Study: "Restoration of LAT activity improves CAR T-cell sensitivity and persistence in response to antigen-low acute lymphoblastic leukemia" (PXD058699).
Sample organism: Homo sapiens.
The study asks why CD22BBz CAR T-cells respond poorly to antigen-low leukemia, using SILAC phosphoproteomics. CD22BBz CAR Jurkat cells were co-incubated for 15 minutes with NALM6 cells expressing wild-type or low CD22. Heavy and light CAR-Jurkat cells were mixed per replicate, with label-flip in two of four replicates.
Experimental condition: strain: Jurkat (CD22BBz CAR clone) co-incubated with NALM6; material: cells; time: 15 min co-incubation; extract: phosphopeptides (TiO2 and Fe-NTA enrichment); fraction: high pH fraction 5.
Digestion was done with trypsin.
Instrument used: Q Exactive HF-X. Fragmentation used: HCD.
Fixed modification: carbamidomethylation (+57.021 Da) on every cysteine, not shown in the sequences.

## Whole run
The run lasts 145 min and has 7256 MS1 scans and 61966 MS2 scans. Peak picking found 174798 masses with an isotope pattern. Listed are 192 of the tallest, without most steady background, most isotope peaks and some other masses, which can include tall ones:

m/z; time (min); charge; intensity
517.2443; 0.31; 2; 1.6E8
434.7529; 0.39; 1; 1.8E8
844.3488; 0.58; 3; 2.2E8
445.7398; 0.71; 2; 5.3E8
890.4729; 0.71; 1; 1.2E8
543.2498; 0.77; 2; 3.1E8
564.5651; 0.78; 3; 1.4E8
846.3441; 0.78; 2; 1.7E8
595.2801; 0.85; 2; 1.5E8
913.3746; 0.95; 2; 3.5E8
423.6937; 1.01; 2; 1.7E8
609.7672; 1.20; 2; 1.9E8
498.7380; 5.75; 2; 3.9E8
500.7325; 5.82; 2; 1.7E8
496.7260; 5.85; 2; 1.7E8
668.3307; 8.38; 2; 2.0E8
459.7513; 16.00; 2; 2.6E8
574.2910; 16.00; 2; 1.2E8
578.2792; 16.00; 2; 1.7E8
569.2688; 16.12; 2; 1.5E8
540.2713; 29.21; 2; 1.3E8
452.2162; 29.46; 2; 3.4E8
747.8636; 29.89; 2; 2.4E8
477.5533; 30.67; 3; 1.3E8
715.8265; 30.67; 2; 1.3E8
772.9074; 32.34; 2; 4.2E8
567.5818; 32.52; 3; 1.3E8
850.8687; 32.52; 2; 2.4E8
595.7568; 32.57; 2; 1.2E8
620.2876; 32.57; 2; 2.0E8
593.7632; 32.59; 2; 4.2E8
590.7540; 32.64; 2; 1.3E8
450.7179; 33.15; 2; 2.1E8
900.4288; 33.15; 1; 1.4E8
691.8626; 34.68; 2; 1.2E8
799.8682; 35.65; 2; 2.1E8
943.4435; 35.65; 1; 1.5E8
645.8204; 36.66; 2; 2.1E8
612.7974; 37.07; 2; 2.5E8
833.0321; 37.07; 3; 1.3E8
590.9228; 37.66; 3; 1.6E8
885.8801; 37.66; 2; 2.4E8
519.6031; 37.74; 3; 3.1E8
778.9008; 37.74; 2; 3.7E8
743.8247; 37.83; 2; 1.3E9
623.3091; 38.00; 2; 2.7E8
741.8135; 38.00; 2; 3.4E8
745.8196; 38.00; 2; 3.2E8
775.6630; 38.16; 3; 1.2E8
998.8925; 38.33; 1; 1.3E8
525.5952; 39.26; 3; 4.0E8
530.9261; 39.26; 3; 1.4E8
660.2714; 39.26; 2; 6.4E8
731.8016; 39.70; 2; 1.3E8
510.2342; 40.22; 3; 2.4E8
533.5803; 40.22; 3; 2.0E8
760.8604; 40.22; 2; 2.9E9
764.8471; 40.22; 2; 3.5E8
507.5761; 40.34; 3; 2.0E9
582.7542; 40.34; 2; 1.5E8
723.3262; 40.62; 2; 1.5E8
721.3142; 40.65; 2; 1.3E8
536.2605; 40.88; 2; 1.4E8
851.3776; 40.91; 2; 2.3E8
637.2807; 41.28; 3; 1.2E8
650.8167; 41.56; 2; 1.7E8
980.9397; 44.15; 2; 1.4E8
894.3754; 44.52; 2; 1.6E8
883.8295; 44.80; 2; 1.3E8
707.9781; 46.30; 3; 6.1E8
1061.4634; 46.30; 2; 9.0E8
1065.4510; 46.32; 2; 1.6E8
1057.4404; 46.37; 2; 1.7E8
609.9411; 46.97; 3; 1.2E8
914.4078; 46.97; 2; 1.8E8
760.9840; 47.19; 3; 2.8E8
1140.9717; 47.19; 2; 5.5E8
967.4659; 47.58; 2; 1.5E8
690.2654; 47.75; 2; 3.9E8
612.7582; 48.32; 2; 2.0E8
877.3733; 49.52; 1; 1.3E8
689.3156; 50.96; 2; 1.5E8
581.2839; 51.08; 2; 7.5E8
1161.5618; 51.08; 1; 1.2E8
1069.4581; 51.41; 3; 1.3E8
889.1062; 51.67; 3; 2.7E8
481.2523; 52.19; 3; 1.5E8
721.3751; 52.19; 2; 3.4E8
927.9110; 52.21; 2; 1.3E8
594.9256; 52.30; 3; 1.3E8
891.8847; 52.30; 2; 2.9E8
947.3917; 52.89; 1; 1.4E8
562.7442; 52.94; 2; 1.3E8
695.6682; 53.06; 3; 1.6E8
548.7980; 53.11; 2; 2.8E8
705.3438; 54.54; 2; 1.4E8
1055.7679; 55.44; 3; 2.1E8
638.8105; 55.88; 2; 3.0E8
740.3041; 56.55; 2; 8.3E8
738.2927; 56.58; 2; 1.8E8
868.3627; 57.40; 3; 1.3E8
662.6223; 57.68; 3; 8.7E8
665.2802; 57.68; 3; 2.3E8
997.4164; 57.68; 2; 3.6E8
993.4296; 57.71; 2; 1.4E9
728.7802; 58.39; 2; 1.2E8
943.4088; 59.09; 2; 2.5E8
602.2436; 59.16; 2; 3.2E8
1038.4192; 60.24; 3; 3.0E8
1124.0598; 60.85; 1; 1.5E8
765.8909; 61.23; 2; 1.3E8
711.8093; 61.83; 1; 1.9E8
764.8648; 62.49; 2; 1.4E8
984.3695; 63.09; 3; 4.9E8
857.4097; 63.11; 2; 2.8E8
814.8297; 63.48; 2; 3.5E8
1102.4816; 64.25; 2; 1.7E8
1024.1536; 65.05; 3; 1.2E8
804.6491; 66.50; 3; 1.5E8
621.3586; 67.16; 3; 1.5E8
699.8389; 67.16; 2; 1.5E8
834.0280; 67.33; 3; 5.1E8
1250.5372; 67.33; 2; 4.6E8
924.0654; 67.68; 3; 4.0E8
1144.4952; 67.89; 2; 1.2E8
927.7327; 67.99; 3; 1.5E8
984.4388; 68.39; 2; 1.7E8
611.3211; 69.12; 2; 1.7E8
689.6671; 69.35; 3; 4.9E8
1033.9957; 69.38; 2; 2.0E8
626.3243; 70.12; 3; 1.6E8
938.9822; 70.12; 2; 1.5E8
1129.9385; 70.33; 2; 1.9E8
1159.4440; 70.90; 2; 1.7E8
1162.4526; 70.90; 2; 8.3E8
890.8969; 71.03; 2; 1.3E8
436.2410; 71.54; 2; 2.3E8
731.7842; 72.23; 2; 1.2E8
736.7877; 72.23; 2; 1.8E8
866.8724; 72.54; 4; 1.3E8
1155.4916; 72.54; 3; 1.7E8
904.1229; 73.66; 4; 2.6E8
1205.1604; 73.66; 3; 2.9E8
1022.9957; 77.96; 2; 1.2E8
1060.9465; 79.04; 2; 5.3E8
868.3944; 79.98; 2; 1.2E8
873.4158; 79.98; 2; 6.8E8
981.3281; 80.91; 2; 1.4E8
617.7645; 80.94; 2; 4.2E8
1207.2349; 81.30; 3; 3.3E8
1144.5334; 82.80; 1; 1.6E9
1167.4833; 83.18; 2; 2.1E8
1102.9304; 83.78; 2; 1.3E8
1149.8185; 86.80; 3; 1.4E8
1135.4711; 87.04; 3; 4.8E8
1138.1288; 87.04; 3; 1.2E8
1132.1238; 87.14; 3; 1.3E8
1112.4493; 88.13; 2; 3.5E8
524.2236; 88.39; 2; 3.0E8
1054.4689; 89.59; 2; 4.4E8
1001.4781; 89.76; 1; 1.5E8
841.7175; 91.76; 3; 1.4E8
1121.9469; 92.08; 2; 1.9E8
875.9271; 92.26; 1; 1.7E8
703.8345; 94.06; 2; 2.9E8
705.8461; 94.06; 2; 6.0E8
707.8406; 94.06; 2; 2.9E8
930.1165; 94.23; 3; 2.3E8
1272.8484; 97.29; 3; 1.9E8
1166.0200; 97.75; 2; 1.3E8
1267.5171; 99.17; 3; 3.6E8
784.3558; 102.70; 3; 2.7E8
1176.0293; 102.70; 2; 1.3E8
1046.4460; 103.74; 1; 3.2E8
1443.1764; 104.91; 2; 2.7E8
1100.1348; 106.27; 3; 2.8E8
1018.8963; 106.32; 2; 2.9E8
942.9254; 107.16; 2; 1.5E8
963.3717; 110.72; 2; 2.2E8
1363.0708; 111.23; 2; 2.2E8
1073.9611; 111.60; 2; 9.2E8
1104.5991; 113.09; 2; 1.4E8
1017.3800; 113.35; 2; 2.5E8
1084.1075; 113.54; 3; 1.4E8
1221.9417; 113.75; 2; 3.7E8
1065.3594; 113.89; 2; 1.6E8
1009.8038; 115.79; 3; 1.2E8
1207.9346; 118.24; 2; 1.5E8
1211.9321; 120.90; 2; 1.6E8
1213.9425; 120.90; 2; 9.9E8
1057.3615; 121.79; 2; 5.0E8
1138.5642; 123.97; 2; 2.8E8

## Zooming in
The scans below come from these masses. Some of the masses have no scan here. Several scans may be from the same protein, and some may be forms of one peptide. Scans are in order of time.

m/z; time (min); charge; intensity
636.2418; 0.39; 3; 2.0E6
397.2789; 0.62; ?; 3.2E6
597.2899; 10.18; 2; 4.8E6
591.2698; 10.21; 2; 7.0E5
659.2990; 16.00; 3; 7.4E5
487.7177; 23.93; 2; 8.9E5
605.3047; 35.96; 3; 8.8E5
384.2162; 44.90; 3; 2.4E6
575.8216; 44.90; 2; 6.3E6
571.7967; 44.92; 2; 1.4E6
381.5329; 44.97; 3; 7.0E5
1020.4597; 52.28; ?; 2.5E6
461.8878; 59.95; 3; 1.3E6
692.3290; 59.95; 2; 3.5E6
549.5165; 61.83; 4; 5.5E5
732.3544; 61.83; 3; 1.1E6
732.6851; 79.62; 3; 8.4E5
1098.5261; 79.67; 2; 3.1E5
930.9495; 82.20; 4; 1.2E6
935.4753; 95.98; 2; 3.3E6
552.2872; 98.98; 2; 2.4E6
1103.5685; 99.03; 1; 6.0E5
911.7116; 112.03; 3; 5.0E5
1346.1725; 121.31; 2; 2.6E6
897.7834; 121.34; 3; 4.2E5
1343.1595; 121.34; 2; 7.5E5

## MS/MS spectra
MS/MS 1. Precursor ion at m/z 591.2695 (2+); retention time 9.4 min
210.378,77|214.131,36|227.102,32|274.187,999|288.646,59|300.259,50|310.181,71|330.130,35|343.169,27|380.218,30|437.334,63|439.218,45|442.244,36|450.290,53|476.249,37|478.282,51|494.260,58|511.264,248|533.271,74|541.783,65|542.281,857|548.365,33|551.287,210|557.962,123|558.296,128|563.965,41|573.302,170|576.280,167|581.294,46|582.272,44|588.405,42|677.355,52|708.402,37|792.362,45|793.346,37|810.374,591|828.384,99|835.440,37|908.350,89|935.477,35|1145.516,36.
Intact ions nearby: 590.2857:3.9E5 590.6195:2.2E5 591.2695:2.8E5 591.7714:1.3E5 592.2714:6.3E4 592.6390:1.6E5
Peak labels: [(214.131, "b(2)"), (274.187, "y(2)"), (343.169, "b(3)"), (442.244, "b(4)"), (476.249, "y(4)"), (511.264, "b(5)-H3PO4"), (542.281, "precursor-H3PO4²⁺"), (573.302, "y(5)"), (582.272, "precursor-H2O²⁺"), (810.374, "b(8)-H3PO4"), (908.350, "b(8)")]
Top hit: GREVS(+79.97)PSDVR
Match confidence: confident, 99%
Competing matches: none in contention

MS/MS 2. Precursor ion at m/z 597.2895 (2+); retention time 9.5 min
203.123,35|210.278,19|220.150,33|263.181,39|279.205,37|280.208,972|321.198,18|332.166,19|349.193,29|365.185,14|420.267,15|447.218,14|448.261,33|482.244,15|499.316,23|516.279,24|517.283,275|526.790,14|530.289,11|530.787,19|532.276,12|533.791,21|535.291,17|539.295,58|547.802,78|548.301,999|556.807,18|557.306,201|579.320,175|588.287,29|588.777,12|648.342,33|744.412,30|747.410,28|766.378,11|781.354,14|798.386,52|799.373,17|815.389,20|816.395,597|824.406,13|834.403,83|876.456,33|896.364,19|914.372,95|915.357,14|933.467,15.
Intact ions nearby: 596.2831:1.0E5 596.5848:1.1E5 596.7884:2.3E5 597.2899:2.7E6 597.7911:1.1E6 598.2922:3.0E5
Peak labels: [(203.123, "b(2)-NH3"), (220.150, "b(2)"), (263.181, "y(2)-NH3"), (280.208, "y(2)"), (321.198, "a(3)"), (332.166, "b(3)-NH3"), (349.193, "b(3)"), (420.267, "a(4)"), (448.261, "b(4)"), (517.283, "b(5)-H3PO4"), (548.301, "precursor-H3PO4²⁺"), (579.320, "y(5)"), (588.287, "precursor-H2O²⁺"), (588.777, "precursor-NH3²⁺"), (648.342, "y(6)-H3PO4"), (747.410, "y(7)-H3PO4"), (816.395, "b(8)-H3PO4"), (876.456, "y(8)-H3PO4"), (896.364, "b(8)-H2O"), (914.372, "b(8)")]
Top hit: GR(+6.02)EVS(+79.97)PSDVR(+6.02)
Match confidence: confident, 98%
Competing matches: none in contention

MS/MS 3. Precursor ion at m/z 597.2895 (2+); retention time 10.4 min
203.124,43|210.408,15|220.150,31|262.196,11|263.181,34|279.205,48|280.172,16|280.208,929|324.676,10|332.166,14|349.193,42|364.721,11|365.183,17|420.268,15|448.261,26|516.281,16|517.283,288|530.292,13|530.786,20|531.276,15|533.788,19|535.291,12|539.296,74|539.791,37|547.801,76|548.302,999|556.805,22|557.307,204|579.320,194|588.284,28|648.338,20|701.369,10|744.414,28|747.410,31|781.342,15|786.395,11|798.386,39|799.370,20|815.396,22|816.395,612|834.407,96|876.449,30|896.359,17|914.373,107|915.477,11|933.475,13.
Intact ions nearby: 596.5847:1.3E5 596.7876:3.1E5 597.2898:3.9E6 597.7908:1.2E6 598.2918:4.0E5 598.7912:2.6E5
Same precursor as scan 2. The peaks in common include that scan's b(2), b(3), b(4), b(8), y(2) and y(5).
Peak labels: [(203.124, "b(2)-NH3"), (220.150, "b(2)"), (262.196, "y(2)-H2O"), (263.181, "y(2)-NH3"), (280.208, "y(2)"), (324.676, "y(6)-H3PO4²⁺"), (332.166, "b(3)-NH3"), (349.193, "b(3)"), (420.268, "a(4)"), (448.261, "b(4)"), (517.283, "b(5)-H3PO4"), (548.302, "precursor-H3PO4²⁺"), (579.320, "y(5)"), (588.284, "precursor-H2O²⁺"), (648.338, "y(6)-H3PO4"), (701.369, "b(7)-H3PO4"), (747.410, "y(7)-H3PO4"), (816.395, "b(8)-H3PO4"), (876.449, "y(8)-H3PO4"), (896.359, "b(8)-H2O"), (914.373, "b(8)")]
Top hit: GR(+6.02)EVS(+79.97)PSDVR(+6.02)
Match confidence: confident, 98%
Competing matches: none in contention

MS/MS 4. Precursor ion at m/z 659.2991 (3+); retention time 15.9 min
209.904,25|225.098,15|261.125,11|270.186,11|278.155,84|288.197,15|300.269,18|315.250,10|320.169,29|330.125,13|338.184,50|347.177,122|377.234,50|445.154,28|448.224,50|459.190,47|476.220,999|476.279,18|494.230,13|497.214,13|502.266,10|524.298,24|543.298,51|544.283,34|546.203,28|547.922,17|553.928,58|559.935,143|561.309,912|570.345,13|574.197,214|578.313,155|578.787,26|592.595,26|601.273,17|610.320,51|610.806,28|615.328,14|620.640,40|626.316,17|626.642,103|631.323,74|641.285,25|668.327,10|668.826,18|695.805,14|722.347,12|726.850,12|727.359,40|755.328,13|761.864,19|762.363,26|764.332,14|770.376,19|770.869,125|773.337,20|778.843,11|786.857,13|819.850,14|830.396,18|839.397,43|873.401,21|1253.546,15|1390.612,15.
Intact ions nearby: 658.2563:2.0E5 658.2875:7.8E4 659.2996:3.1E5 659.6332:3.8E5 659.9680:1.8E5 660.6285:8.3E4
Peak labels: [(270.186, "y(2)-H2O"), (288.197, "y(2)"), (320.169, "b(3)-H2O"), (338.184, "b(3)"), (502.266, "y(4)-H2O"), (578.787, "y(9)²⁺"), (592.595, "y(14)³⁺"), (626.642, "precursor-H3PO4³⁺"), (631.323, "y(5)-H2O"), (722.347, "b(7)-H3PO4"), (727.359, "y(12)-H3PO4²⁺"), (770.869, "y(13)-H3PO4²⁺"), (819.850, "y(13)²⁺"), (839.397, "y(14)-H3PO4²⁺")]
Top hit: SLHSVS(+79.97)EER(+6.02)TDEMTHK(+4.03)
Match confidence: tentative, 50%
Competing matches: SLHSVSEER(+6.02)TDEMT(+79.97)HK(+4.03), doubtful, 15%; SLHS(+79.97)VSEER(+6.02)TDEMTHK(+4.03), doubtful, 15%
Too few site-determining ions to place the modification firmly.

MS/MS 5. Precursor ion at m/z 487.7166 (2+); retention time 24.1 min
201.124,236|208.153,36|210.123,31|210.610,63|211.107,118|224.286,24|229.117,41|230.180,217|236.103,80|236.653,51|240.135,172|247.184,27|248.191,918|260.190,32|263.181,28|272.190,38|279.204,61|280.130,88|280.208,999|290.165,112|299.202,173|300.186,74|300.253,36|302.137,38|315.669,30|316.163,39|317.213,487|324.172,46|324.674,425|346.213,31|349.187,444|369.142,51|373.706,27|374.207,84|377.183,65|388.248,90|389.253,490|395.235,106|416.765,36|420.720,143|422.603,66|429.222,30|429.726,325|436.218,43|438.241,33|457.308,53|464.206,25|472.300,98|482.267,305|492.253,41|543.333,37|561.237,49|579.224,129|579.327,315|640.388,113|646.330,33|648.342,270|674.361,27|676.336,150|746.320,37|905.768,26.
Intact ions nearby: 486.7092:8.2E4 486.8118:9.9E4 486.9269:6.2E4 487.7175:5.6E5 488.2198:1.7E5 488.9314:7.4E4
Compared with scan 2, this peptide measures about 219.15 Da lighter. Shared peaks include scan 2's y(2) and y(5). Moved by the same mass: scan 2's b(4) to 229.117 (b(2) here).
Peak labels: [(201.124, "a(2)"), (211.107, "b(2)-H2O"), (229.117, "b(2)"), (263.181, "y(2)-NH3"), (280.208, "y(2)"), (290.165, "y(5)²⁺"), (302.137, "internal SDV"), (324.674, "y(6)-H3PO4²⁺"), (374.207, "y(7)-H3PO4²⁺"), (395.235, "y(3)"), (482.267, "y(4)"), (579.327, "y(5)"), (648.342, "y(6)-H3PO4"), (746.320, "y(6)")]
Top hit: EVS(+79.97)PSDVR(+6.02)
Match confidence: confident, 99%
Competing matches: none in contention

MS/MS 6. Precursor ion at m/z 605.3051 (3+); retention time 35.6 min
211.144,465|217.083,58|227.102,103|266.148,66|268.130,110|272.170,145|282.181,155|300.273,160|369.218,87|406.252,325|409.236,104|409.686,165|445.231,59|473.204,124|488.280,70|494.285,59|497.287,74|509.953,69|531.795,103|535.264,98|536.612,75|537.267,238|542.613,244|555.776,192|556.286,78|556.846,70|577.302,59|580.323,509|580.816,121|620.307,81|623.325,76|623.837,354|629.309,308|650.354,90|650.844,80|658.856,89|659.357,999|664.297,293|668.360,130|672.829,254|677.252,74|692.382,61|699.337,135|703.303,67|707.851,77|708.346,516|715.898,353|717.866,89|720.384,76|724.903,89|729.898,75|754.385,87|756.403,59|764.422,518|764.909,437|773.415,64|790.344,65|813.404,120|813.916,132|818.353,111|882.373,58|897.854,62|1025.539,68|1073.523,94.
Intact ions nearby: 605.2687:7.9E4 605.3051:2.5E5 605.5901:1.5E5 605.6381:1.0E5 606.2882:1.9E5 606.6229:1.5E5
Peak labels: [(211.144, "internal PL"), (268.130, "b(3)-H2O"), (282.181, "internal PLA"), (406.252, "y(3)"), (445.231, "y(7)²⁺"), (488.280, "y(9)-H3PO4²⁺"), (531.795, "y(10)-H3PO4²⁺"), (537.267, "y(9)²⁺"), (542.613, "y(15)³⁺"), (580.323, "y(11)-H3PO4²⁺"), (620.307, "y(11)-H2O²⁺"), (623.837, "y(12)-H3PO4²⁺"), (629.309, "y(11)²⁺"), (659.357, "y(13)-H3PO4²⁺"), (672.829, "y(12)²⁺"), (699.337, "y(13)-H2O²⁺"), (708.346, "y(13)²⁺"), (715.898, "y(14)-H3PO4²⁺"), (764.422, "y(15)-H3PO4²⁺"), (813.404, "y(15)²⁺"), (1073.523, "y(9)")]
Top hit: STPLASPSPSPGR(+6.02)S(+79.97)PQR(+6.02)
Match confidence: fairly confident, 85%
Competing matches: STPLASPSPS(+79.97)PGR(+6.02)SPQR(+6.02), doubtful, 15%
Too few site-determining ions to place the modification firmly.

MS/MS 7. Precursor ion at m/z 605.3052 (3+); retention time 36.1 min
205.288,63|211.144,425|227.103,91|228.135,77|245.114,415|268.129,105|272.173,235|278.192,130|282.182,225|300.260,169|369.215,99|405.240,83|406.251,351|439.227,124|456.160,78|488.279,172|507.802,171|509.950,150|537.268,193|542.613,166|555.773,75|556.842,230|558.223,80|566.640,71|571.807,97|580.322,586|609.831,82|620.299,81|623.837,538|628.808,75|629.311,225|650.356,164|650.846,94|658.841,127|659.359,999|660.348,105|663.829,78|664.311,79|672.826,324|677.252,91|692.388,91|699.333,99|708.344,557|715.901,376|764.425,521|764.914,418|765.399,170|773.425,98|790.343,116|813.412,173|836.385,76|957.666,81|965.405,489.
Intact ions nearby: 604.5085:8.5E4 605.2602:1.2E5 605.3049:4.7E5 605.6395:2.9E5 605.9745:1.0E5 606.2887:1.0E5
The same precursor as scan 6. A modification may sit on another residue here, which would move the fragments between the two sites. Shared peaks include scan 6's y(3), y(9)²⁺, y(11)²⁺, y(12)²⁺, y(13)²⁺, y(15)²⁺ and y(15)³⁺.
Peak labels: [(211.144, "internal PL"), (268.129, "b(3)-H2O"), (282.182, "internal PLA"), (369.215, "internal PLAS"), (405.240, "y(7)²⁺"), (406.251, "y(3)"), (488.279, "y(9)-H3PO4²⁺"), (537.268, "y(9)²⁺"), (542.613, "y(15)³⁺"), (580.322, "y(11)-H3PO4²⁺"), (620.299, "y(11)-H2O²⁺"), (623.837, "y(12)-H3PO4²⁺"), (629.311, "y(11)²⁺"), (659.359, "y(13)-H3PO4²⁺"), (664.311, "y(12)-NH3²⁺"), (672.826, "y(12)²⁺"), (699.333, "y(13)-H2O²⁺"), (708.344, "y(13)²⁺"), (715.901, "y(14)-H3PO4²⁺"), (764.425, "y(15)-H3PO4²⁺"), (813.412, "y(15)²⁺")]
Top hit: STPLASPSPS(+79.97)PGR(+6.02)SPQR(+6.02)
Match confidence: tentative, 55%
Competing matches: STPLASPSPSPGR(+6.02)S(+79.97)PQR(+6.02), tentative, 45%
Too few site-determining ions to place the modification firmly.

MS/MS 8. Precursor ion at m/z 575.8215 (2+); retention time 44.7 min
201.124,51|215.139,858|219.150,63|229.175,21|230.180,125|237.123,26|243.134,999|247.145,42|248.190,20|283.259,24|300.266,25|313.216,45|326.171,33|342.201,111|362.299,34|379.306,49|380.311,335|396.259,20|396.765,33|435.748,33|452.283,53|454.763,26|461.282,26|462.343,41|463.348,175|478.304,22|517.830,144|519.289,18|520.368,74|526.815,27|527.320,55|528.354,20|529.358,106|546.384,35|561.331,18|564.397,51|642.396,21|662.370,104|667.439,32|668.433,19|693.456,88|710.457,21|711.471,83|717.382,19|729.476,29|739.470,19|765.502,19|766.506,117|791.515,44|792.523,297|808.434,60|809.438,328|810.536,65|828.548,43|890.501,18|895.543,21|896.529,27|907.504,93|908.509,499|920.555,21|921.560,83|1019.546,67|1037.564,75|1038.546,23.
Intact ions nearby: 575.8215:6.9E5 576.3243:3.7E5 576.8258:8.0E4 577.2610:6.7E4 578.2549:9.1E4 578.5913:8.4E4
Peak labels: [(215.139, "a(2)"), (219.150, "internal VF-CO"), (230.180, "internal PK(+4.03)"), (243.134, "b(2)"), (247.145, "internal VF"), (283.259, "y(2)"), (342.201, "b(3)"), (362.299, "y(3)-H2O"), (380.311, "y(3)"), (454.763, "y(7)²⁺"), (463.348, "y(4)-H3PO4"), (519.289, "y(8)²⁺"), (561.331, "y(4)"), (564.397, "y(5)-H3PO4"), (662.370, "y(5)"), (711.471, "y(6)-H3PO4"), (809.438, "y(6)"), (810.536, "y(7)-H3PO4"), (890.501, "y(7)-H2O"), (908.509, "y(7)"), (1019.546, "y(8)-H2O"), (1037.564, "y(8)")]
Top hit: LEVFTT(+79.97)PK(+4.03)K(+4.03)
Match confidence: confident, 98%
Competing matches: none in contention

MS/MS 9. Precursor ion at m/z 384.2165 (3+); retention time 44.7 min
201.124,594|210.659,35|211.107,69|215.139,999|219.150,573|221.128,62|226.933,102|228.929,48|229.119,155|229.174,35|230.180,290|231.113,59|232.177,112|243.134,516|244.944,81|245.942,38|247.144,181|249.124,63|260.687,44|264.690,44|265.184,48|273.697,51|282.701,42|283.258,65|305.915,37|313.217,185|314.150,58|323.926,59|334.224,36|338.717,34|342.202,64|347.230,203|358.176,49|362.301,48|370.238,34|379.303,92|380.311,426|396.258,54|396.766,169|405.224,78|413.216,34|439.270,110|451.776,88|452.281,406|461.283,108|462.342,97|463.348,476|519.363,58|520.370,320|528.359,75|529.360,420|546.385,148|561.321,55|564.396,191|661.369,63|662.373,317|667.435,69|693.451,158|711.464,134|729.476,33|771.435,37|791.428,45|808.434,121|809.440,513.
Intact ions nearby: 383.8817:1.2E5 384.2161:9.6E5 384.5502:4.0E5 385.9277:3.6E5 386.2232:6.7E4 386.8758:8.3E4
The same neutral mass as scan 8, at another charge and at about the same time. Shared peaks include scan 8's b(2), b(3), y(2), y(3), y(4), y(5) and y(6).
Peak labels: [(201.124, "internal EV-CO"), (211.107, "internal EV-H2O"), (215.139, "a(2)"), (219.150, "internal VF-CO"), (221.128, "internal FT-CO"), (229.119, "internal EV"), (230.180, "internal PK(+4.03)"), (231.113, "internal FT-H2O"), (232.177, "y(4)-H3PO4²⁺"), (243.134, "b(2)"), (247.144, "internal VF"), (249.124, "internal FT"), (282.701, "y(5)-H3PO4²⁺"), (283.258, "y(2)"), (342.202, "b(3)"), (362.301, "y(3)-H2O"), (380.311, "y(3)"), (405.224, "y(6)²⁺"), (463.348, "y(4)-H3PO4"), (561.321, "y(4)"), (564.396, "y(5)-H3PO4"), (662.373, "y(5)"), (711.464, "y(6)-H3PO4"), (791.428, "y(6)-H2O"), (809.440, "y(6)")]
Top hit: LEVFTT(+79.97)PK(+4.03)K(+4.03)
Match confidence: confident, 99%
Competing matches: none in contention

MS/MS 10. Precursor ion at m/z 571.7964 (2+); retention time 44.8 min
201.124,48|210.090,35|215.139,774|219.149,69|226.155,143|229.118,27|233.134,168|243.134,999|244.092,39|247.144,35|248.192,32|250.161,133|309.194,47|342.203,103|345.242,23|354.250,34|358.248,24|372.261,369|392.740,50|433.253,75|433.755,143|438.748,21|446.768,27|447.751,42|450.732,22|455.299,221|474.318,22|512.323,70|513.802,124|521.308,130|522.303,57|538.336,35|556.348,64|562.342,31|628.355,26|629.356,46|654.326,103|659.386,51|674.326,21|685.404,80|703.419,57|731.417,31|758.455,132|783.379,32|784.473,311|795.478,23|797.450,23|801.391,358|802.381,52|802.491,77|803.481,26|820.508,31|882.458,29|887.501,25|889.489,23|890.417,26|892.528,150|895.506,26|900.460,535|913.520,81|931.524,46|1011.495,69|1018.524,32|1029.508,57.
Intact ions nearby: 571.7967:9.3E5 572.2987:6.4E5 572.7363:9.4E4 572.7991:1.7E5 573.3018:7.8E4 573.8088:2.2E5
Compared with scan 9, the neutral mass is about 8.05 Da lighter. The peaks in common include scan 9's b(2) and b(3). Moved by the same mass: that scan's y(3) to 372.261, y(5) to 654.326, y(6) to 801.391.
Peak labels: [(201.124, "internal EV-CO"), (215.139, "a(2)"), (219.149, "internal VF-CO"), (226.155, "internal PK"), (229.118, "internal EV"), (243.134, "b(2)"), (247.144, "internal VF"), (342.203, "b(3)"), (354.250, "y(3)-H2O"), (372.261, "y(3)"), (450.732, "y(7)²⁺"), (455.299, "y(4)-H3PO4"), (556.348, "y(5)-H3PO4"), (654.326, "y(5)"), (703.419, "y(6)-H3PO4"), (783.379, "y(6)-H2O"), (801.391, "y(6)"), (882.458, "y(7)-H2O"), (900.460, "y(7)"), (931.524, "y(8)-H3PO4"), (1011.495, "y(8)-H2O"), (1029.508, "y(8)")]
Top hit: LEVFTT(+79.97)PKK
Match confidence: confident, 98%
Competing matches: none in contention

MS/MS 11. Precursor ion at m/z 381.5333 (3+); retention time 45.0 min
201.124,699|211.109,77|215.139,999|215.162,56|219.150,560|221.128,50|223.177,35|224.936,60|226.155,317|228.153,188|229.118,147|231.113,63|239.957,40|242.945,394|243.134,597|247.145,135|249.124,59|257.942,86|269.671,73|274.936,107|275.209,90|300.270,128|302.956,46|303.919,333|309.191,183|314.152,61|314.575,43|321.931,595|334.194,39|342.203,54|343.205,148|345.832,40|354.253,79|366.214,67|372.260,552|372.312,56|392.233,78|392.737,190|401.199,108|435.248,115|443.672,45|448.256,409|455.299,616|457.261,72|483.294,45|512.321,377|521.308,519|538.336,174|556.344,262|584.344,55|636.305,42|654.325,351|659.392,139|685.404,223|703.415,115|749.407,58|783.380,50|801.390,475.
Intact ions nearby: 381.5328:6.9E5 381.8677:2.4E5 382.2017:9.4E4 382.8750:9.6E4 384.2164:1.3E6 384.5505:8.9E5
The same neutral mass as scan 10, at another charge and at about the same time. Recurring here: scan 10's b(2), b(3), y(3), y(5) and y(6).
Peak labels: [(215.139, "a(2)"), (228.153, "y(4)-H3PO4²⁺"), (243.134, "b(2)"), (275.209, "y(2)"), (342.203, "b(3)"), (354.253, "y(3)-H2O"), (372.260, "y(3)"), (401.199, "y(6)²⁺"), (455.299, "y(4)-H3PO4"), (556.344, "y(5)-H3PO4"), (636.305, "y(5)-H2O"), (654.325, "y(5)"), (703.415, "y(6)-H3PO4"), (783.380, "y(6)-H2O"), (801.390, "y(6)")]
Top hit: LEVFTT(+79.97)PKK
Match confidence: fairly confident, 95%
Competing matches: none in contention

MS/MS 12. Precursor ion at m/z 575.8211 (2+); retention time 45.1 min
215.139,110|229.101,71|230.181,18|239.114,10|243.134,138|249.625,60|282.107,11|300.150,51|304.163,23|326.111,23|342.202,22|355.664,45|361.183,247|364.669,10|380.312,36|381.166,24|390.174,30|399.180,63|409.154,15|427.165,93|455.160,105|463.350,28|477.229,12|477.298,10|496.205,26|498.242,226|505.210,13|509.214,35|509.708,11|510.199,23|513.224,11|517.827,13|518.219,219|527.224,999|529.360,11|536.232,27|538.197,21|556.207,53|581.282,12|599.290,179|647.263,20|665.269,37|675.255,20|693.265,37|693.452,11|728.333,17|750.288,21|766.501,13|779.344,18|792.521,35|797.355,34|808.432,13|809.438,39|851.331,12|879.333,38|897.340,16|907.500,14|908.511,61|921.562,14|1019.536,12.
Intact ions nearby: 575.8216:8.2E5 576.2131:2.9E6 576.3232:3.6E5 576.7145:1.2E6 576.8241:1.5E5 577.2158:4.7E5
Peak labels: -
Top hit: none found

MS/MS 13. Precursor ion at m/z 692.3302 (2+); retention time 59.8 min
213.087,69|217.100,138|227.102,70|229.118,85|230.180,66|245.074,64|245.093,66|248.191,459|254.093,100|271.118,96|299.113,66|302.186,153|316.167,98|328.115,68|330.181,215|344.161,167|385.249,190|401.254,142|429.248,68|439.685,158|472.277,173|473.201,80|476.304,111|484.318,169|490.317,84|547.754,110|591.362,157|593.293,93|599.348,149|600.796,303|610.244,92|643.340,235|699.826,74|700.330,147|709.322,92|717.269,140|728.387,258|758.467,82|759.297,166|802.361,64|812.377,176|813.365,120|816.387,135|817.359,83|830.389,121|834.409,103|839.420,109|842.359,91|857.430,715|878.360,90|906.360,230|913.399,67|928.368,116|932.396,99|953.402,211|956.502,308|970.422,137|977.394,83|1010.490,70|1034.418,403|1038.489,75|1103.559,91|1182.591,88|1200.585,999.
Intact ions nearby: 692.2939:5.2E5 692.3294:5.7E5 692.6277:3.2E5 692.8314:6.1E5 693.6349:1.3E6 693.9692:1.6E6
Peak labels: [(230.180, "y(2)-H2O"), (248.191, "y(2)"), (330.181, "b(3)-H3PO4"), (385.249, "y(3)"), (429.248, "b(4)-H3PO4"), (484.318, "y(4)"), (599.348, "y(5)"), (643.340, "precursor-H3PO4²⁺"), (728.387, "y(6)"), (802.361, "b(7)-H3PO4"), (839.420, "y(7)-H2O"), (857.430, "y(7)"), (956.502, "y(8)"), (1038.489, "b(9)-H3PO4"), (1103.559, "y(9)")]
Top hit: IS(+79.97)FVEEDVHPK(+4.03)
Match confidence: confident, 99%
Competing matches: none in contention

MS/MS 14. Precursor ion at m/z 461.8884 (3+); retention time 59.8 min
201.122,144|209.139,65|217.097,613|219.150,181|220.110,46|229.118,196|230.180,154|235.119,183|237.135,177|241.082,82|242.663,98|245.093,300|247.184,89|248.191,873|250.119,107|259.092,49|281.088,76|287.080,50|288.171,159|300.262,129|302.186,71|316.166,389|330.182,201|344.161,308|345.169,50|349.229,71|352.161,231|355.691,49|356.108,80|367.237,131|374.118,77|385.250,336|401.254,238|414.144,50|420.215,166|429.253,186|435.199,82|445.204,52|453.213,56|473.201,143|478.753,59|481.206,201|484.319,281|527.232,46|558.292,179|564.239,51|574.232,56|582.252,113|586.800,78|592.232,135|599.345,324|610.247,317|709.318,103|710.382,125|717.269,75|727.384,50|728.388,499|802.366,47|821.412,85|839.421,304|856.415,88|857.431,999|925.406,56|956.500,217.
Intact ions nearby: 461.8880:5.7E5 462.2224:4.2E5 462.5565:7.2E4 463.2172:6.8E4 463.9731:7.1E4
The same neutral mass as scan 13, in a different charge state and at about the same time. Shared peaks include scan 13's y(2), y(3), y(4), y(5), y(6), y(7) and y(8).
Peak labels: [(201.122, "internal VE-CO"), (209.139, "internal VH-CO"), (229.118, "internal VE"), (230.180, "y(2)-H2O"), (235.119, "internal HP"), (237.135, "internal VH"), (241.082, "internal EE-H2O"), (242.663, "y(4)²⁺"), (248.191, "y(2)"), (259.092, "internal EE"), (281.088, "b(2)"), (330.182, "b(3)-H3PO4"), (352.161, "internal DVH"), (355.691, "y(6)-H2O²⁺"), (356.108, "internal EED-H2O"), (367.237, "y(3)-H2O"), (374.118, "internal EED"), (385.250, "y(3)"), (414.144, "internal S(+79.97)FV"), (420.215, "y(7)-H2O²⁺"), (429.253, "b(4)-H3PO4"), (478.753, "y(8)²⁺"), (481.206, "internal EDVH"), (484.319, "y(4)"), (527.232, "b(4)"), (558.292, "b(5)-H3PO4"), (586.800, "y(10)-H3PO4²⁺"), (599.345, "y(5)"), (710.382, "y(6)-H2O"), (728.388, "y(6)"), (802.366, "b(7)-H3PO4"), (839.421, "y(7)-H2O"), (857.431, "y(7)"), (956.500, "y(8)")]
Top hit: IS(+79.97)FVEEDVHPK(+4.03)
Match confidence: confident, 99%
Competing matches: none in contention

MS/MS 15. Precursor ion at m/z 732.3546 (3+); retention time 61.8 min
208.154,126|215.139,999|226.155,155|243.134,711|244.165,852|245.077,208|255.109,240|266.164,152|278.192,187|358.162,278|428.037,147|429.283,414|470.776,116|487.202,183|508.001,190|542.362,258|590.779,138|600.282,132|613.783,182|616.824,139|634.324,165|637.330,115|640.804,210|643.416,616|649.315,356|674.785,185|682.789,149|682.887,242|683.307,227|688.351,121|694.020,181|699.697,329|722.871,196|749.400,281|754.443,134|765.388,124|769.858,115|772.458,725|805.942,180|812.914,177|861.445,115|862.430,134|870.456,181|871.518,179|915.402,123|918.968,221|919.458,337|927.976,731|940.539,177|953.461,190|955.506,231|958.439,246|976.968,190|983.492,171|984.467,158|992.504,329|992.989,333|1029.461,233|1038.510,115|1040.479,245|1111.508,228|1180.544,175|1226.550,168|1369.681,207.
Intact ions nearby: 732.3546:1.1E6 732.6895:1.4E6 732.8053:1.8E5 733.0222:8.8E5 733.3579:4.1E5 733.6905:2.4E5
Peak labels: [(215.139, "a(2)"), (226.155, "y(2)-H2O"), (243.134, "b(2)"), (244.165, "y(2)"), (245.077, "internal ED"), (358.162, "b(3)"), (429.283, "y(4)"), (470.776, "y(9)-H3PO4²⁺"), (487.202, "b(4)"), (542.362, "y(5)"), (600.282, "b(5)"), (613.783, "b(11)-H3PO4²⁺"), (643.416, "y(6)"), (699.697, "precursor-H3PO4³⁺"), (749.400, "y(14)-H3PO4²⁺"), (754.443, "y(7)-H2O"), (772.458, "y(7)"), (805.942, "y(15)-H3PO4²⁺"), (870.456, "y(16)-H3PO4²⁺"), (871.518, "y(8)"), (919.458, "y(16)²⁺"), (927.976, "y(17)-H3PO4²⁺"), (940.539, "y(9)-H3PO4"), (958.439, "b(8)"), (976.968, "y(17)²⁺"), (992.504, "y(18)-H3PO4²⁺"), (1029.461, "b(9)"), (1038.510, "y(9)"), (1226.550, "b(11)-H3PO4"), (1369.681, "y(13)-H3PO4")]
Top hit: LEDELKDDAQS(+79.97)VETLGKPK
Match confidence: confident, 99%
Competing matches: none in contention

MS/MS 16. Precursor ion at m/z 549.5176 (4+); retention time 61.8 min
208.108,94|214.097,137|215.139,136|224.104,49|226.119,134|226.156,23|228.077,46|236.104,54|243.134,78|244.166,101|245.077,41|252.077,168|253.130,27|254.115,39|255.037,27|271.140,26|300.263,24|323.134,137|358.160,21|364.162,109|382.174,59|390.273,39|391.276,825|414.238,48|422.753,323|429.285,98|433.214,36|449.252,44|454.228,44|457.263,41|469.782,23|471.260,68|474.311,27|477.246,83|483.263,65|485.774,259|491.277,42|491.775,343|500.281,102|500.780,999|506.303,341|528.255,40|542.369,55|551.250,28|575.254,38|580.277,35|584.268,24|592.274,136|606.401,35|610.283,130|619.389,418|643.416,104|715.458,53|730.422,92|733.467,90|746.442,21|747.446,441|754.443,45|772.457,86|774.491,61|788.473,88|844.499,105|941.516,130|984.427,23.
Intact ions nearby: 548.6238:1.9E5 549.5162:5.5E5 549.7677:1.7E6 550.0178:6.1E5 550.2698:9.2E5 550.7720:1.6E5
Same neutral mass as scan 15, at another charge and at about the same time. Shared peaks include that scan's b(2), b(3), y(2), y(4), y(5), y(6) and y(7).
Peak labels: [(215.139, "y(6)³⁺"), (226.156, "y(2)-H2O"), (243.134, "b(2)"), (244.166, "y(2)"), (358.160, "b(3)"), (429.285, "y(4)"), (542.369, "y(5)"), (643.416, "y(6)"), (754.443, "y(7)-H2O"), (772.457, "y(7)")]
Top hit: LEDELKDDAQS(+79.97)VETLGKPK
Match confidence: fairly confident, 90%
Competing matches: none in contention

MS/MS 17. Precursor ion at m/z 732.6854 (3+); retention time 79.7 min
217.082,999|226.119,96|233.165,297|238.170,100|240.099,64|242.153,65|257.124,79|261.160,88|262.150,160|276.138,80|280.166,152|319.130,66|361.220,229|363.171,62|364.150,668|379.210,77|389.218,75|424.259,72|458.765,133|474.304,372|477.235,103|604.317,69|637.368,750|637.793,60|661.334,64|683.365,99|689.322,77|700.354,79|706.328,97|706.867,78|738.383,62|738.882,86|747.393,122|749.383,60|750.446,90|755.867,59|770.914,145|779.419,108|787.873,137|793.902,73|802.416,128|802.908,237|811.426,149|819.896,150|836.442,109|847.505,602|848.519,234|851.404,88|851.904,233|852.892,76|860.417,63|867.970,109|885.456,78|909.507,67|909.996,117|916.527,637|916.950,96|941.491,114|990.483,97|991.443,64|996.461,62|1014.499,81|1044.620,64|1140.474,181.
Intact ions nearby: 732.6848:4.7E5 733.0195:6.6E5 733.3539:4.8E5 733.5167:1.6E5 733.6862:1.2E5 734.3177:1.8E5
Peak labels: [(217.082, "b(2)"), (233.165, "internal FI-CO"), (257.124, "internal QQ"), (261.160, "internal FI"), (262.150, "y(2)"), (276.138, "internal M(+15.99)K"), (361.220, "y(3)"), (363.171, "internal SM(+15.99)K"), (364.150, "b(3)"), (389.218, "internal FIQ"), (424.259, "y(7)²⁺"), (458.765, "y(8)-H3PO4²⁺"), (474.304, "y(4)"), (477.235, "b(4)"), (637.368, "y(5)"), (683.365, "y(12)-H3PO4²⁺"), (747.393, "y(13)-H3PO4²⁺"), (750.446, "y(6)"), (787.873, "y(13)-NH3²⁺"), (811.426, "y(14)-H3PO4²⁺"), (847.505, "y(7)"), (851.404, "y(14)-H2O²⁺"), (851.904, "y(14)-NH3²⁺"), (860.417, "y(14)²⁺"), (867.970, "y(15)-H3PO4²⁺"), (916.527, "y(8)-H3PO4"), (916.950, "y(15)²⁺"), (941.491, "y(16)-H3PO4²⁺"), (990.483, "y(16)²⁺"), (1014.499, "y(8)"), (1044.620, "y(9)-H3PO4")]
Top hit: SEFIQQSSM(+15.99)KS(+79.97)PLYLVSR
Match confidence: confident, 99%
Competing matches: none in contention

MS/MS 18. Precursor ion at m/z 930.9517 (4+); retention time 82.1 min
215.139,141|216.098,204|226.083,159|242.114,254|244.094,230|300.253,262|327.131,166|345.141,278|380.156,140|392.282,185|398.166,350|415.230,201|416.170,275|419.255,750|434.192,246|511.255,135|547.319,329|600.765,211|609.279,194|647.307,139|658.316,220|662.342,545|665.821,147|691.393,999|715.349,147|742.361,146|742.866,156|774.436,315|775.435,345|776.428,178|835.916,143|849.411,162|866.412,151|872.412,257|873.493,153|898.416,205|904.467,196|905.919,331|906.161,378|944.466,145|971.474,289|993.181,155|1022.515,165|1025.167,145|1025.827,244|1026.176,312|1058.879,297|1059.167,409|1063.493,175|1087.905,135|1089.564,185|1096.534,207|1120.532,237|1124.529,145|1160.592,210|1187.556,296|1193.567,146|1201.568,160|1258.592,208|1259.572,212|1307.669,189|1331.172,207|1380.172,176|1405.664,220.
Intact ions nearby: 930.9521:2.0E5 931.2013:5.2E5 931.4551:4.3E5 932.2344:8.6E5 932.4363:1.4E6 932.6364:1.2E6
Peak labels: [(244.094, "b(3)-H2O"), (345.141, "b(4)-H2O"), (392.282, "y(3)"), (434.192, "b(5)"), (691.393, "y(6)"), (774.436, "y(7)-H3PO4"), (872.412, "y(7)"), (873.493, "y(8)-H3PO4"), (944.466, "b(10)-H2O"), (971.474, "y(8)"), (1025.167, "y(27)³⁺"), (1089.564, "y(10)-H3PO4"), (1096.534, "y(29)³⁺"), (1187.556, "y(10)"), (1258.592, "y(11)"), (1307.669, "y(12)-H3PO4"), (1331.172, "y(24)-H3PO4²⁺"), (1380.172, "y(24)²⁺"), (1405.664, "y(12)")]
Top hit: SSSTALTTNVTEQTEK(+4.03)DGDK(+4.03)DVFASEVT(+79.97)PSDLQK(+4.03)
Match confidence: fairly confident, 90%
Competing matches: none in contention

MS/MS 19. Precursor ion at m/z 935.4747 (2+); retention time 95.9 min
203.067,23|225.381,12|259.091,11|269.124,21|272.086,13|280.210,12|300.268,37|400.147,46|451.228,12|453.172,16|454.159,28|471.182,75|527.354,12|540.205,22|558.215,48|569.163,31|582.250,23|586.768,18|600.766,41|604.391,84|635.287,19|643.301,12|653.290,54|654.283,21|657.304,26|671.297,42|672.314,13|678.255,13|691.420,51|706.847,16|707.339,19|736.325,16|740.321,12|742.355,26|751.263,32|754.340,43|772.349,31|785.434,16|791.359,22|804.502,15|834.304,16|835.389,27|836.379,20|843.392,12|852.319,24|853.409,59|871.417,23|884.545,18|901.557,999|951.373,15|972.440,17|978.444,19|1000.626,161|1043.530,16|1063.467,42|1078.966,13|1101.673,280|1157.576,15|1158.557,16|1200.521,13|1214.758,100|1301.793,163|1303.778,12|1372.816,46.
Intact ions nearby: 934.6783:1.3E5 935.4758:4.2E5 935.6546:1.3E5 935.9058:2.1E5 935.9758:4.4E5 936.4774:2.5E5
Peak labels: [(203.067, "b(2)"), (272.086, "b(3)-H3PO4"), (280.210, "y(2)"), (400.147, "b(4)-H3PO4"), (471.182, "b(5)-H3PO4"), (558.215, "b(6)-H3PO4"), (569.163, "b(5)"), (604.391, "y(5)"), (671.297, "b(7)-H3PO4"), (691.420, "y(6)"), (751.263, "b(7)-H2O"), (772.349, "b(8)-H3PO4"), (804.502, "y(7)"), (852.319, "b(8)-H2O"), (871.417, "b(9)-H3PO4"), (884.545, "y(8)-NH3"), (901.557, "y(8)"), (951.373, "b(9)-H2O"), (1000.626, "y(9)"), (1101.673, "y(10)"), (1214.758, "y(11)"), (1301.793, "y(12)"), (1372.816, "y(13)")]
Top hit: SDS(+79.97)QASLTVPLSPQVVR(+6.02)
Match confidence: fairly confident, 85%
Competing matches: S(+79.97)DSQASLTVPLSPQVVR(+6.02), doubtful, 10%
Too few site-determining ions to place the modification firmly.

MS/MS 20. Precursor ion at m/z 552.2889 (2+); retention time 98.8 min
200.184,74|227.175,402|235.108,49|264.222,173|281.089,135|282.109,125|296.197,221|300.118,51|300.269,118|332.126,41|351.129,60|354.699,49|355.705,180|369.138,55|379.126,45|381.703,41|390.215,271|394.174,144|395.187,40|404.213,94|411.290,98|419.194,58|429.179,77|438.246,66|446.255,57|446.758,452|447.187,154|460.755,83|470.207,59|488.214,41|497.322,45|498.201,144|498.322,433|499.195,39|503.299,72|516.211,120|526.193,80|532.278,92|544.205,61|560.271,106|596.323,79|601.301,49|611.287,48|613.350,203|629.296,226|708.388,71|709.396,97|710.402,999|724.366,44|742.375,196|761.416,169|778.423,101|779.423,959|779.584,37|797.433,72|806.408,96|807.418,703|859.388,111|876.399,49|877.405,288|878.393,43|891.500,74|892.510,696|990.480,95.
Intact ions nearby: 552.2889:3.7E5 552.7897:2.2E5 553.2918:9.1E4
Peak labels: [(227.175, "b(2)"), (235.108, "internal SF"), (264.222, "y(2)"), (281.089, "internal LS(+79.97)"), (282.109, "internal PDS-H2O"), (296.197, "b(3)-H3PO4"), (300.118, "internal PDS"), (355.705, "y(6)²⁺"), (390.215, "y(7)-H3PO4²⁺"), (394.174, "b(3)"), (411.290, "y(3)"), (446.758, "y(8)-H3PO4²⁺"), (447.187, "internal PDSF"), (498.322, "y(4)"), (503.299, "precursor-H3PO4²⁺"), (560.271, "internal PDSFI"), (596.323, "y(5)-NH3"), (613.350, "y(5)"), (710.402, "y(6)"), (742.375, "b(7)-H3PO4"), (779.423, "y(7)-H3PO4"), (859.388, "y(7)-H2O"), (877.405, "y(7)"), (892.510, "y(8)-H3PO4"), (990.480, "y(8)")]
Top hit: ILS(+79.97)PDSFIK(+4.03)
Match confidence: confident, 99%
Competing matches: none in contention

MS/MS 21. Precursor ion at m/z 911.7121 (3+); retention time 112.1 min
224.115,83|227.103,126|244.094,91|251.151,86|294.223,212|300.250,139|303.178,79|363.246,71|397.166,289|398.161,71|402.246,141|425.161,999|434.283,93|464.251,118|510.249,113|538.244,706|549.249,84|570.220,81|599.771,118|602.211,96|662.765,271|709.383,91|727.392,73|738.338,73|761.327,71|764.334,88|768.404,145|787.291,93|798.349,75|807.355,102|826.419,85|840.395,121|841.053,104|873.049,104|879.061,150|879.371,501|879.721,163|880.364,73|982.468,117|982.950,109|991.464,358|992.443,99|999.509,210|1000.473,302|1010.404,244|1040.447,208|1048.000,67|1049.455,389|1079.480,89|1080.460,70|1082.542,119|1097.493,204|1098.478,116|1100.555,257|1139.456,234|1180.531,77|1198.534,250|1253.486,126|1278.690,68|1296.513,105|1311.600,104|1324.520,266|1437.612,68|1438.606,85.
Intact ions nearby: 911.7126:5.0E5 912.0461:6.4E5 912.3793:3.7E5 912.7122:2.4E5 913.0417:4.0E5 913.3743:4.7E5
Peak labels: -
Top hit: not identified

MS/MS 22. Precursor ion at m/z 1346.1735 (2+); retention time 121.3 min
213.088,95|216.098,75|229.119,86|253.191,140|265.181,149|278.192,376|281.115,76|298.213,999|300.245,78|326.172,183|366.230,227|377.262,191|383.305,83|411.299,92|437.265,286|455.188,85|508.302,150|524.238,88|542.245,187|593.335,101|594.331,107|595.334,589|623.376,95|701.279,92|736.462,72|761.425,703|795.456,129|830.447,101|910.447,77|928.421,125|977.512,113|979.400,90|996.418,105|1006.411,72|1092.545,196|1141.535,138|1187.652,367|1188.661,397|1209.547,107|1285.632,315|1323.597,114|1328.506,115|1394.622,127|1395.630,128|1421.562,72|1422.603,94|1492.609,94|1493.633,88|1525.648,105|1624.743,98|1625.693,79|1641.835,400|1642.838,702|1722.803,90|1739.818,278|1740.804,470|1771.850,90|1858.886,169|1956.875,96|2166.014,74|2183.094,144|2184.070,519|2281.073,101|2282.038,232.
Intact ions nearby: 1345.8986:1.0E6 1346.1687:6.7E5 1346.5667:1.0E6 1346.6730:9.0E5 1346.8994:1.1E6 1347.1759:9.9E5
Peak labels: [(278.192, "y(2)"), (298.213, "b(3)"), (326.172, "internal LPD"), (377.262, "y(3)"), (383.305, "a(4)"), (411.299, "b(4)"), (455.188, "internal EPNN"), (542.245, "internal PDLSE"), (593.335, "y(5)"), (623.376, "b(6)"), (736.462, "b(7)"), (761.425, "y(7)"), (830.447, "y(8)-H3PO4"), (928.421, "y(8)"), (977.512, "y(9)-H3PO4"), (1187.652, "y(11)-H3PO4"), (1188.661, "y(11)-H3PO4+i"), (1285.632, "y(11)"), (1624.743, "y(14)-H2O"), (1641.835, "y(15)-H3PO4"), (1642.838, "y(15)-H3PO4+i"), (1722.803, "y(15)-NH3"), (1739.818, "y(15)"), (2166.014, "y(19)-H2O"), (2183.094, "y(20)-H3PO4"), (2281.073, "y(20)")]
Top hit: AILLPDLSEPNNEPLFS(+79.97)PASEVPR(+6.02)
Match confidence: confident, 99%
Competing matches: none in contention

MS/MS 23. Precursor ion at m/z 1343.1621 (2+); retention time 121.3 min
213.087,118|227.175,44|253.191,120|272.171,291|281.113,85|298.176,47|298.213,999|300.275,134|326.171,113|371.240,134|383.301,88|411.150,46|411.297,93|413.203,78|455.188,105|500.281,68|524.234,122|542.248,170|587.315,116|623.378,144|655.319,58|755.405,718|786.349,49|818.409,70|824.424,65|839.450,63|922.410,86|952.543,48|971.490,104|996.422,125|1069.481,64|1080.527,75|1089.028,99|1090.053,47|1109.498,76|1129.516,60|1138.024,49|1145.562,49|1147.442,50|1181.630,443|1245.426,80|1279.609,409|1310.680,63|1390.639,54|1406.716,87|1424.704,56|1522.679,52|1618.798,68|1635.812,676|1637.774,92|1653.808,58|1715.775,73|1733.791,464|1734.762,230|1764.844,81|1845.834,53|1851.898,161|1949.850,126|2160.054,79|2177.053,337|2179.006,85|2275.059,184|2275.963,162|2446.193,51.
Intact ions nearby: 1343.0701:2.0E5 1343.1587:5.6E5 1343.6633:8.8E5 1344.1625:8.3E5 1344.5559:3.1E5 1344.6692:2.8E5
Against scan 22, this peptide measures about 6.02 Da lighter. Recurring here: that scan's b(3), b(4) and b(6). Moved by the same mass: that scan's y(2) to 272.171, y(3) to 371.240, y(5) to 587.315, y(7) to 755.405, y(8) to 922.410.
Peak labels: [(213.087, "internal PD"), (227.175, "internal IL"), (272.171, "y(2)"), (298.213, "b(3)"), (326.171, "internal LPD"), (371.240, "y(3)"), (383.301, "a(4)"), (411.297, "b(4)"), (413.203, "internal PDLS"), (455.188, "internal EPNN"), (500.281, "y(4)"), (542.248, "internal PDLSE"), (587.315, "y(5)"), (623.378, "b(6)"), (755.405, "y(7)"), (818.409, "y(15)-H3PO4²⁺"), (824.424, "y(8)-H3PO4"), (922.410, "y(8)"), (952.543, "b(9)"), (971.490, "y(9)-H3PO4"), (1069.481, "y(9)"), (1089.028, "y(20)-H3PO4²⁺"), (1129.516, "y(20)-NH3²⁺"), (1138.024, "y(20)²⁺"), (1145.562, "y(21)-H3PO4²⁺"), (1181.630, "y(11)-H3PO4"), (1279.609, "y(11)"), (1310.680, "y(12)-H3PO4"), (1390.639, "y(12)-H2O"), (1406.716, "b(13)"), (1424.704, "y(13)-H3PO4"), (1522.679, "y(13)"), (1635.812, "y(15)-H3PO4"), (1715.775, "y(15)-H2O"), (1733.791, "y(15)"), (1764.844, "y(16)-H3PO4"), (1851.898, "y(17)-H3PO4"), (1949.850, "y(17)"), (2177.053, "y(20)-H3PO4"), (2275.059, "y(20)")]
Top hit: AILLPDLSEPNNEPLFS(+79.97)PASEVPR
Match confidence: confident, 99%
Competing matches: none in contention

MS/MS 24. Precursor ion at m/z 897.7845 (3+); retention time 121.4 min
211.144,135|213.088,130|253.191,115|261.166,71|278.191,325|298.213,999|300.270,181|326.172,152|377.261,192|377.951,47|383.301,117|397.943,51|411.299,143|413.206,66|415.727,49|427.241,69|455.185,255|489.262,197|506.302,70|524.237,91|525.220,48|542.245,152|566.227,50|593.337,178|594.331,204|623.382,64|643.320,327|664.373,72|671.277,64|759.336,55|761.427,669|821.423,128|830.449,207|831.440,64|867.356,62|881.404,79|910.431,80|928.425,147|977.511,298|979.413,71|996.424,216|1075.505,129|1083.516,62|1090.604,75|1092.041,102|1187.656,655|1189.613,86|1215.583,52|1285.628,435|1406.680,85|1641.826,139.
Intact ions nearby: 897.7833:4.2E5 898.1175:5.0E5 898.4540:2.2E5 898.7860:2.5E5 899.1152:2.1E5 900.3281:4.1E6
Same neutral mass as scan 22, in a different charge state and at about the same time. Recurring here: that scan's b(4), b(6), y(2), y(3), y(5), y(7), y(8) and y(11).
Peak labels: [(211.144, "internal LP"), (213.088, "internal PD"), (261.166, "y(2)-NH3"), (278.191, "y(2)"), (298.213, "b(3)"), (326.172, "internal LPD"), (377.261, "y(3)"), (383.301, "a(4)"), (411.299, "b(4)"), (413.206, "internal PDLS"), (415.727, "y(8)-H3PO4²⁺"), (489.262, "y(9)-H3PO4²⁺"), (506.302, "y(4)"), (542.245, "internal PDLSE"), (593.337, "y(5)"), (594.331, "y(11)-H3PO4²⁺"), (623.382, "b(6)"), (643.320, "y(11)²⁺"), (664.373, "y(6)"), (761.427, "y(7)"), (821.423, "y(15)-H3PO4²⁺"), (830.449, "y(8)-H3PO4"), (928.425, "y(8)"), (977.511, "y(9)-H3PO4"), (1075.505, "y(9)"), (1090.604, "y(10)-H3PO4"), (1092.041, "y(20)-H3PO4²⁺"), (1187.656, "y(11)-H3PO4"), (1285.628, "y(11)"), (1641.826, "y(15)-H3PO4")]
Top hit: AILLPDLSEPNNEPLFS(+79.97)PASEVPR(+6.02)
Match confidence: confident, 99%
Competing matches: none in contention

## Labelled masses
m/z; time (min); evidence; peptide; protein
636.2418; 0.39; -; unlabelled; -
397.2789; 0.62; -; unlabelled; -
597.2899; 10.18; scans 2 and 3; GR(+6.02)EVS(+79.97)PSDVR(+6.02); AHCTF1
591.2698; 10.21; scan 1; GREVS(+79.97)PSDVR; AHCTF1
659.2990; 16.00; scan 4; SLHSVS(+79.97)EER(+6.02)TDEMTHK(+4.03) (site uncertain); AHCTF1
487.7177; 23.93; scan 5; EVS(+79.97)PSDVR(+6.02); AHCTF1
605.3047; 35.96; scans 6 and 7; STPLASPSPSPGR(+6.02)S(+79.97)PQR(+6.02) (site uncertain); AHCTF1
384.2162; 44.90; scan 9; LEVFTT(+79.97)PK(+4.03)K(+4.03); AHCTF1
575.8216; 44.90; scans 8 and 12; LEVFTT(+79.97)PK(+4.03)K(+4.03); AHCTF1
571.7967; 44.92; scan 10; LEVFTT(+79.97)PKK; AHCTF1
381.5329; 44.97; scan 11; LEVFTT(+79.97)PKK; AHCTF1
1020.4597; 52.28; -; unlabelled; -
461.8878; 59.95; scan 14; IS(+79.97)FVEEDVHPK(+4.03); AHCTF1
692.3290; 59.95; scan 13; IS(+79.97)FVEEDVHPK(+4.03); AHCTF1
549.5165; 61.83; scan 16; LEDELKDDAQS(+79.97)VETLGKPK; AHCTF1
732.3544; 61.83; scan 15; LEDELKDDAQS(+79.97)VETLGKPK; AHCTF1
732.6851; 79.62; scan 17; SEFIQQSSM(+15.99)KS(+79.97)PLYLVSR; AHCTF1
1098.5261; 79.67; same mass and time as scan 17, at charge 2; SEFIQQSSM(+15.99)KS(+79.97)PLYLVSR; AHCTF1
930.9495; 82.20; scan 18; SSSTALTTNVTEQTEK(+4.03)DGDK(+4.03)DVFASEVT(+79.97)PSDLQK(+4.03); AHCTF1
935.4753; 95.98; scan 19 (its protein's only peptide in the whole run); SDS(+79.97)QASLTVPLSPQVVR(+6.02) (site uncertain); SMCR8 (rests on one peptide)
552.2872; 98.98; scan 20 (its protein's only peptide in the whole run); ILS(+79.97)PDSFIK(+4.03); ASPM (rests on one peptide)
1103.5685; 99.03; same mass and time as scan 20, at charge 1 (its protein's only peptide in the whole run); ILS(+79.97)PDSFIK(+4.03); ASPM (rests on one peptide)
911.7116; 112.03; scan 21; unlabelled; -
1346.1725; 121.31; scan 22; AILLPDLSEPNNEPLFS(+79.97)PASEVPR(+6.02); AHCTF1
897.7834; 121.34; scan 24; AILLPDLSEPNNEPLFS(+79.97)PASEVPR(+6.02); AHCTF1
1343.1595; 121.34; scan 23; AILLPDLSEPNNEPLFS(+79.97)PASEVPR; AHCTF1

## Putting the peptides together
- Scans 1, 2, 3, 4, 5, 6, 7, 8, 9, 10, 11, 13, 14, 15, 16, 17, 18, 22, 23 and 24: 10 peptides of Protein ELYS (AHCTF1, Q8WYP5). These scans cover residues 1132-1149, 1209-1225, 1231-1241, 1252-1260, 1342-1375, 1940-1949, 2060-2075, 2104-2127 and 2171-2189 of its 2266 residues.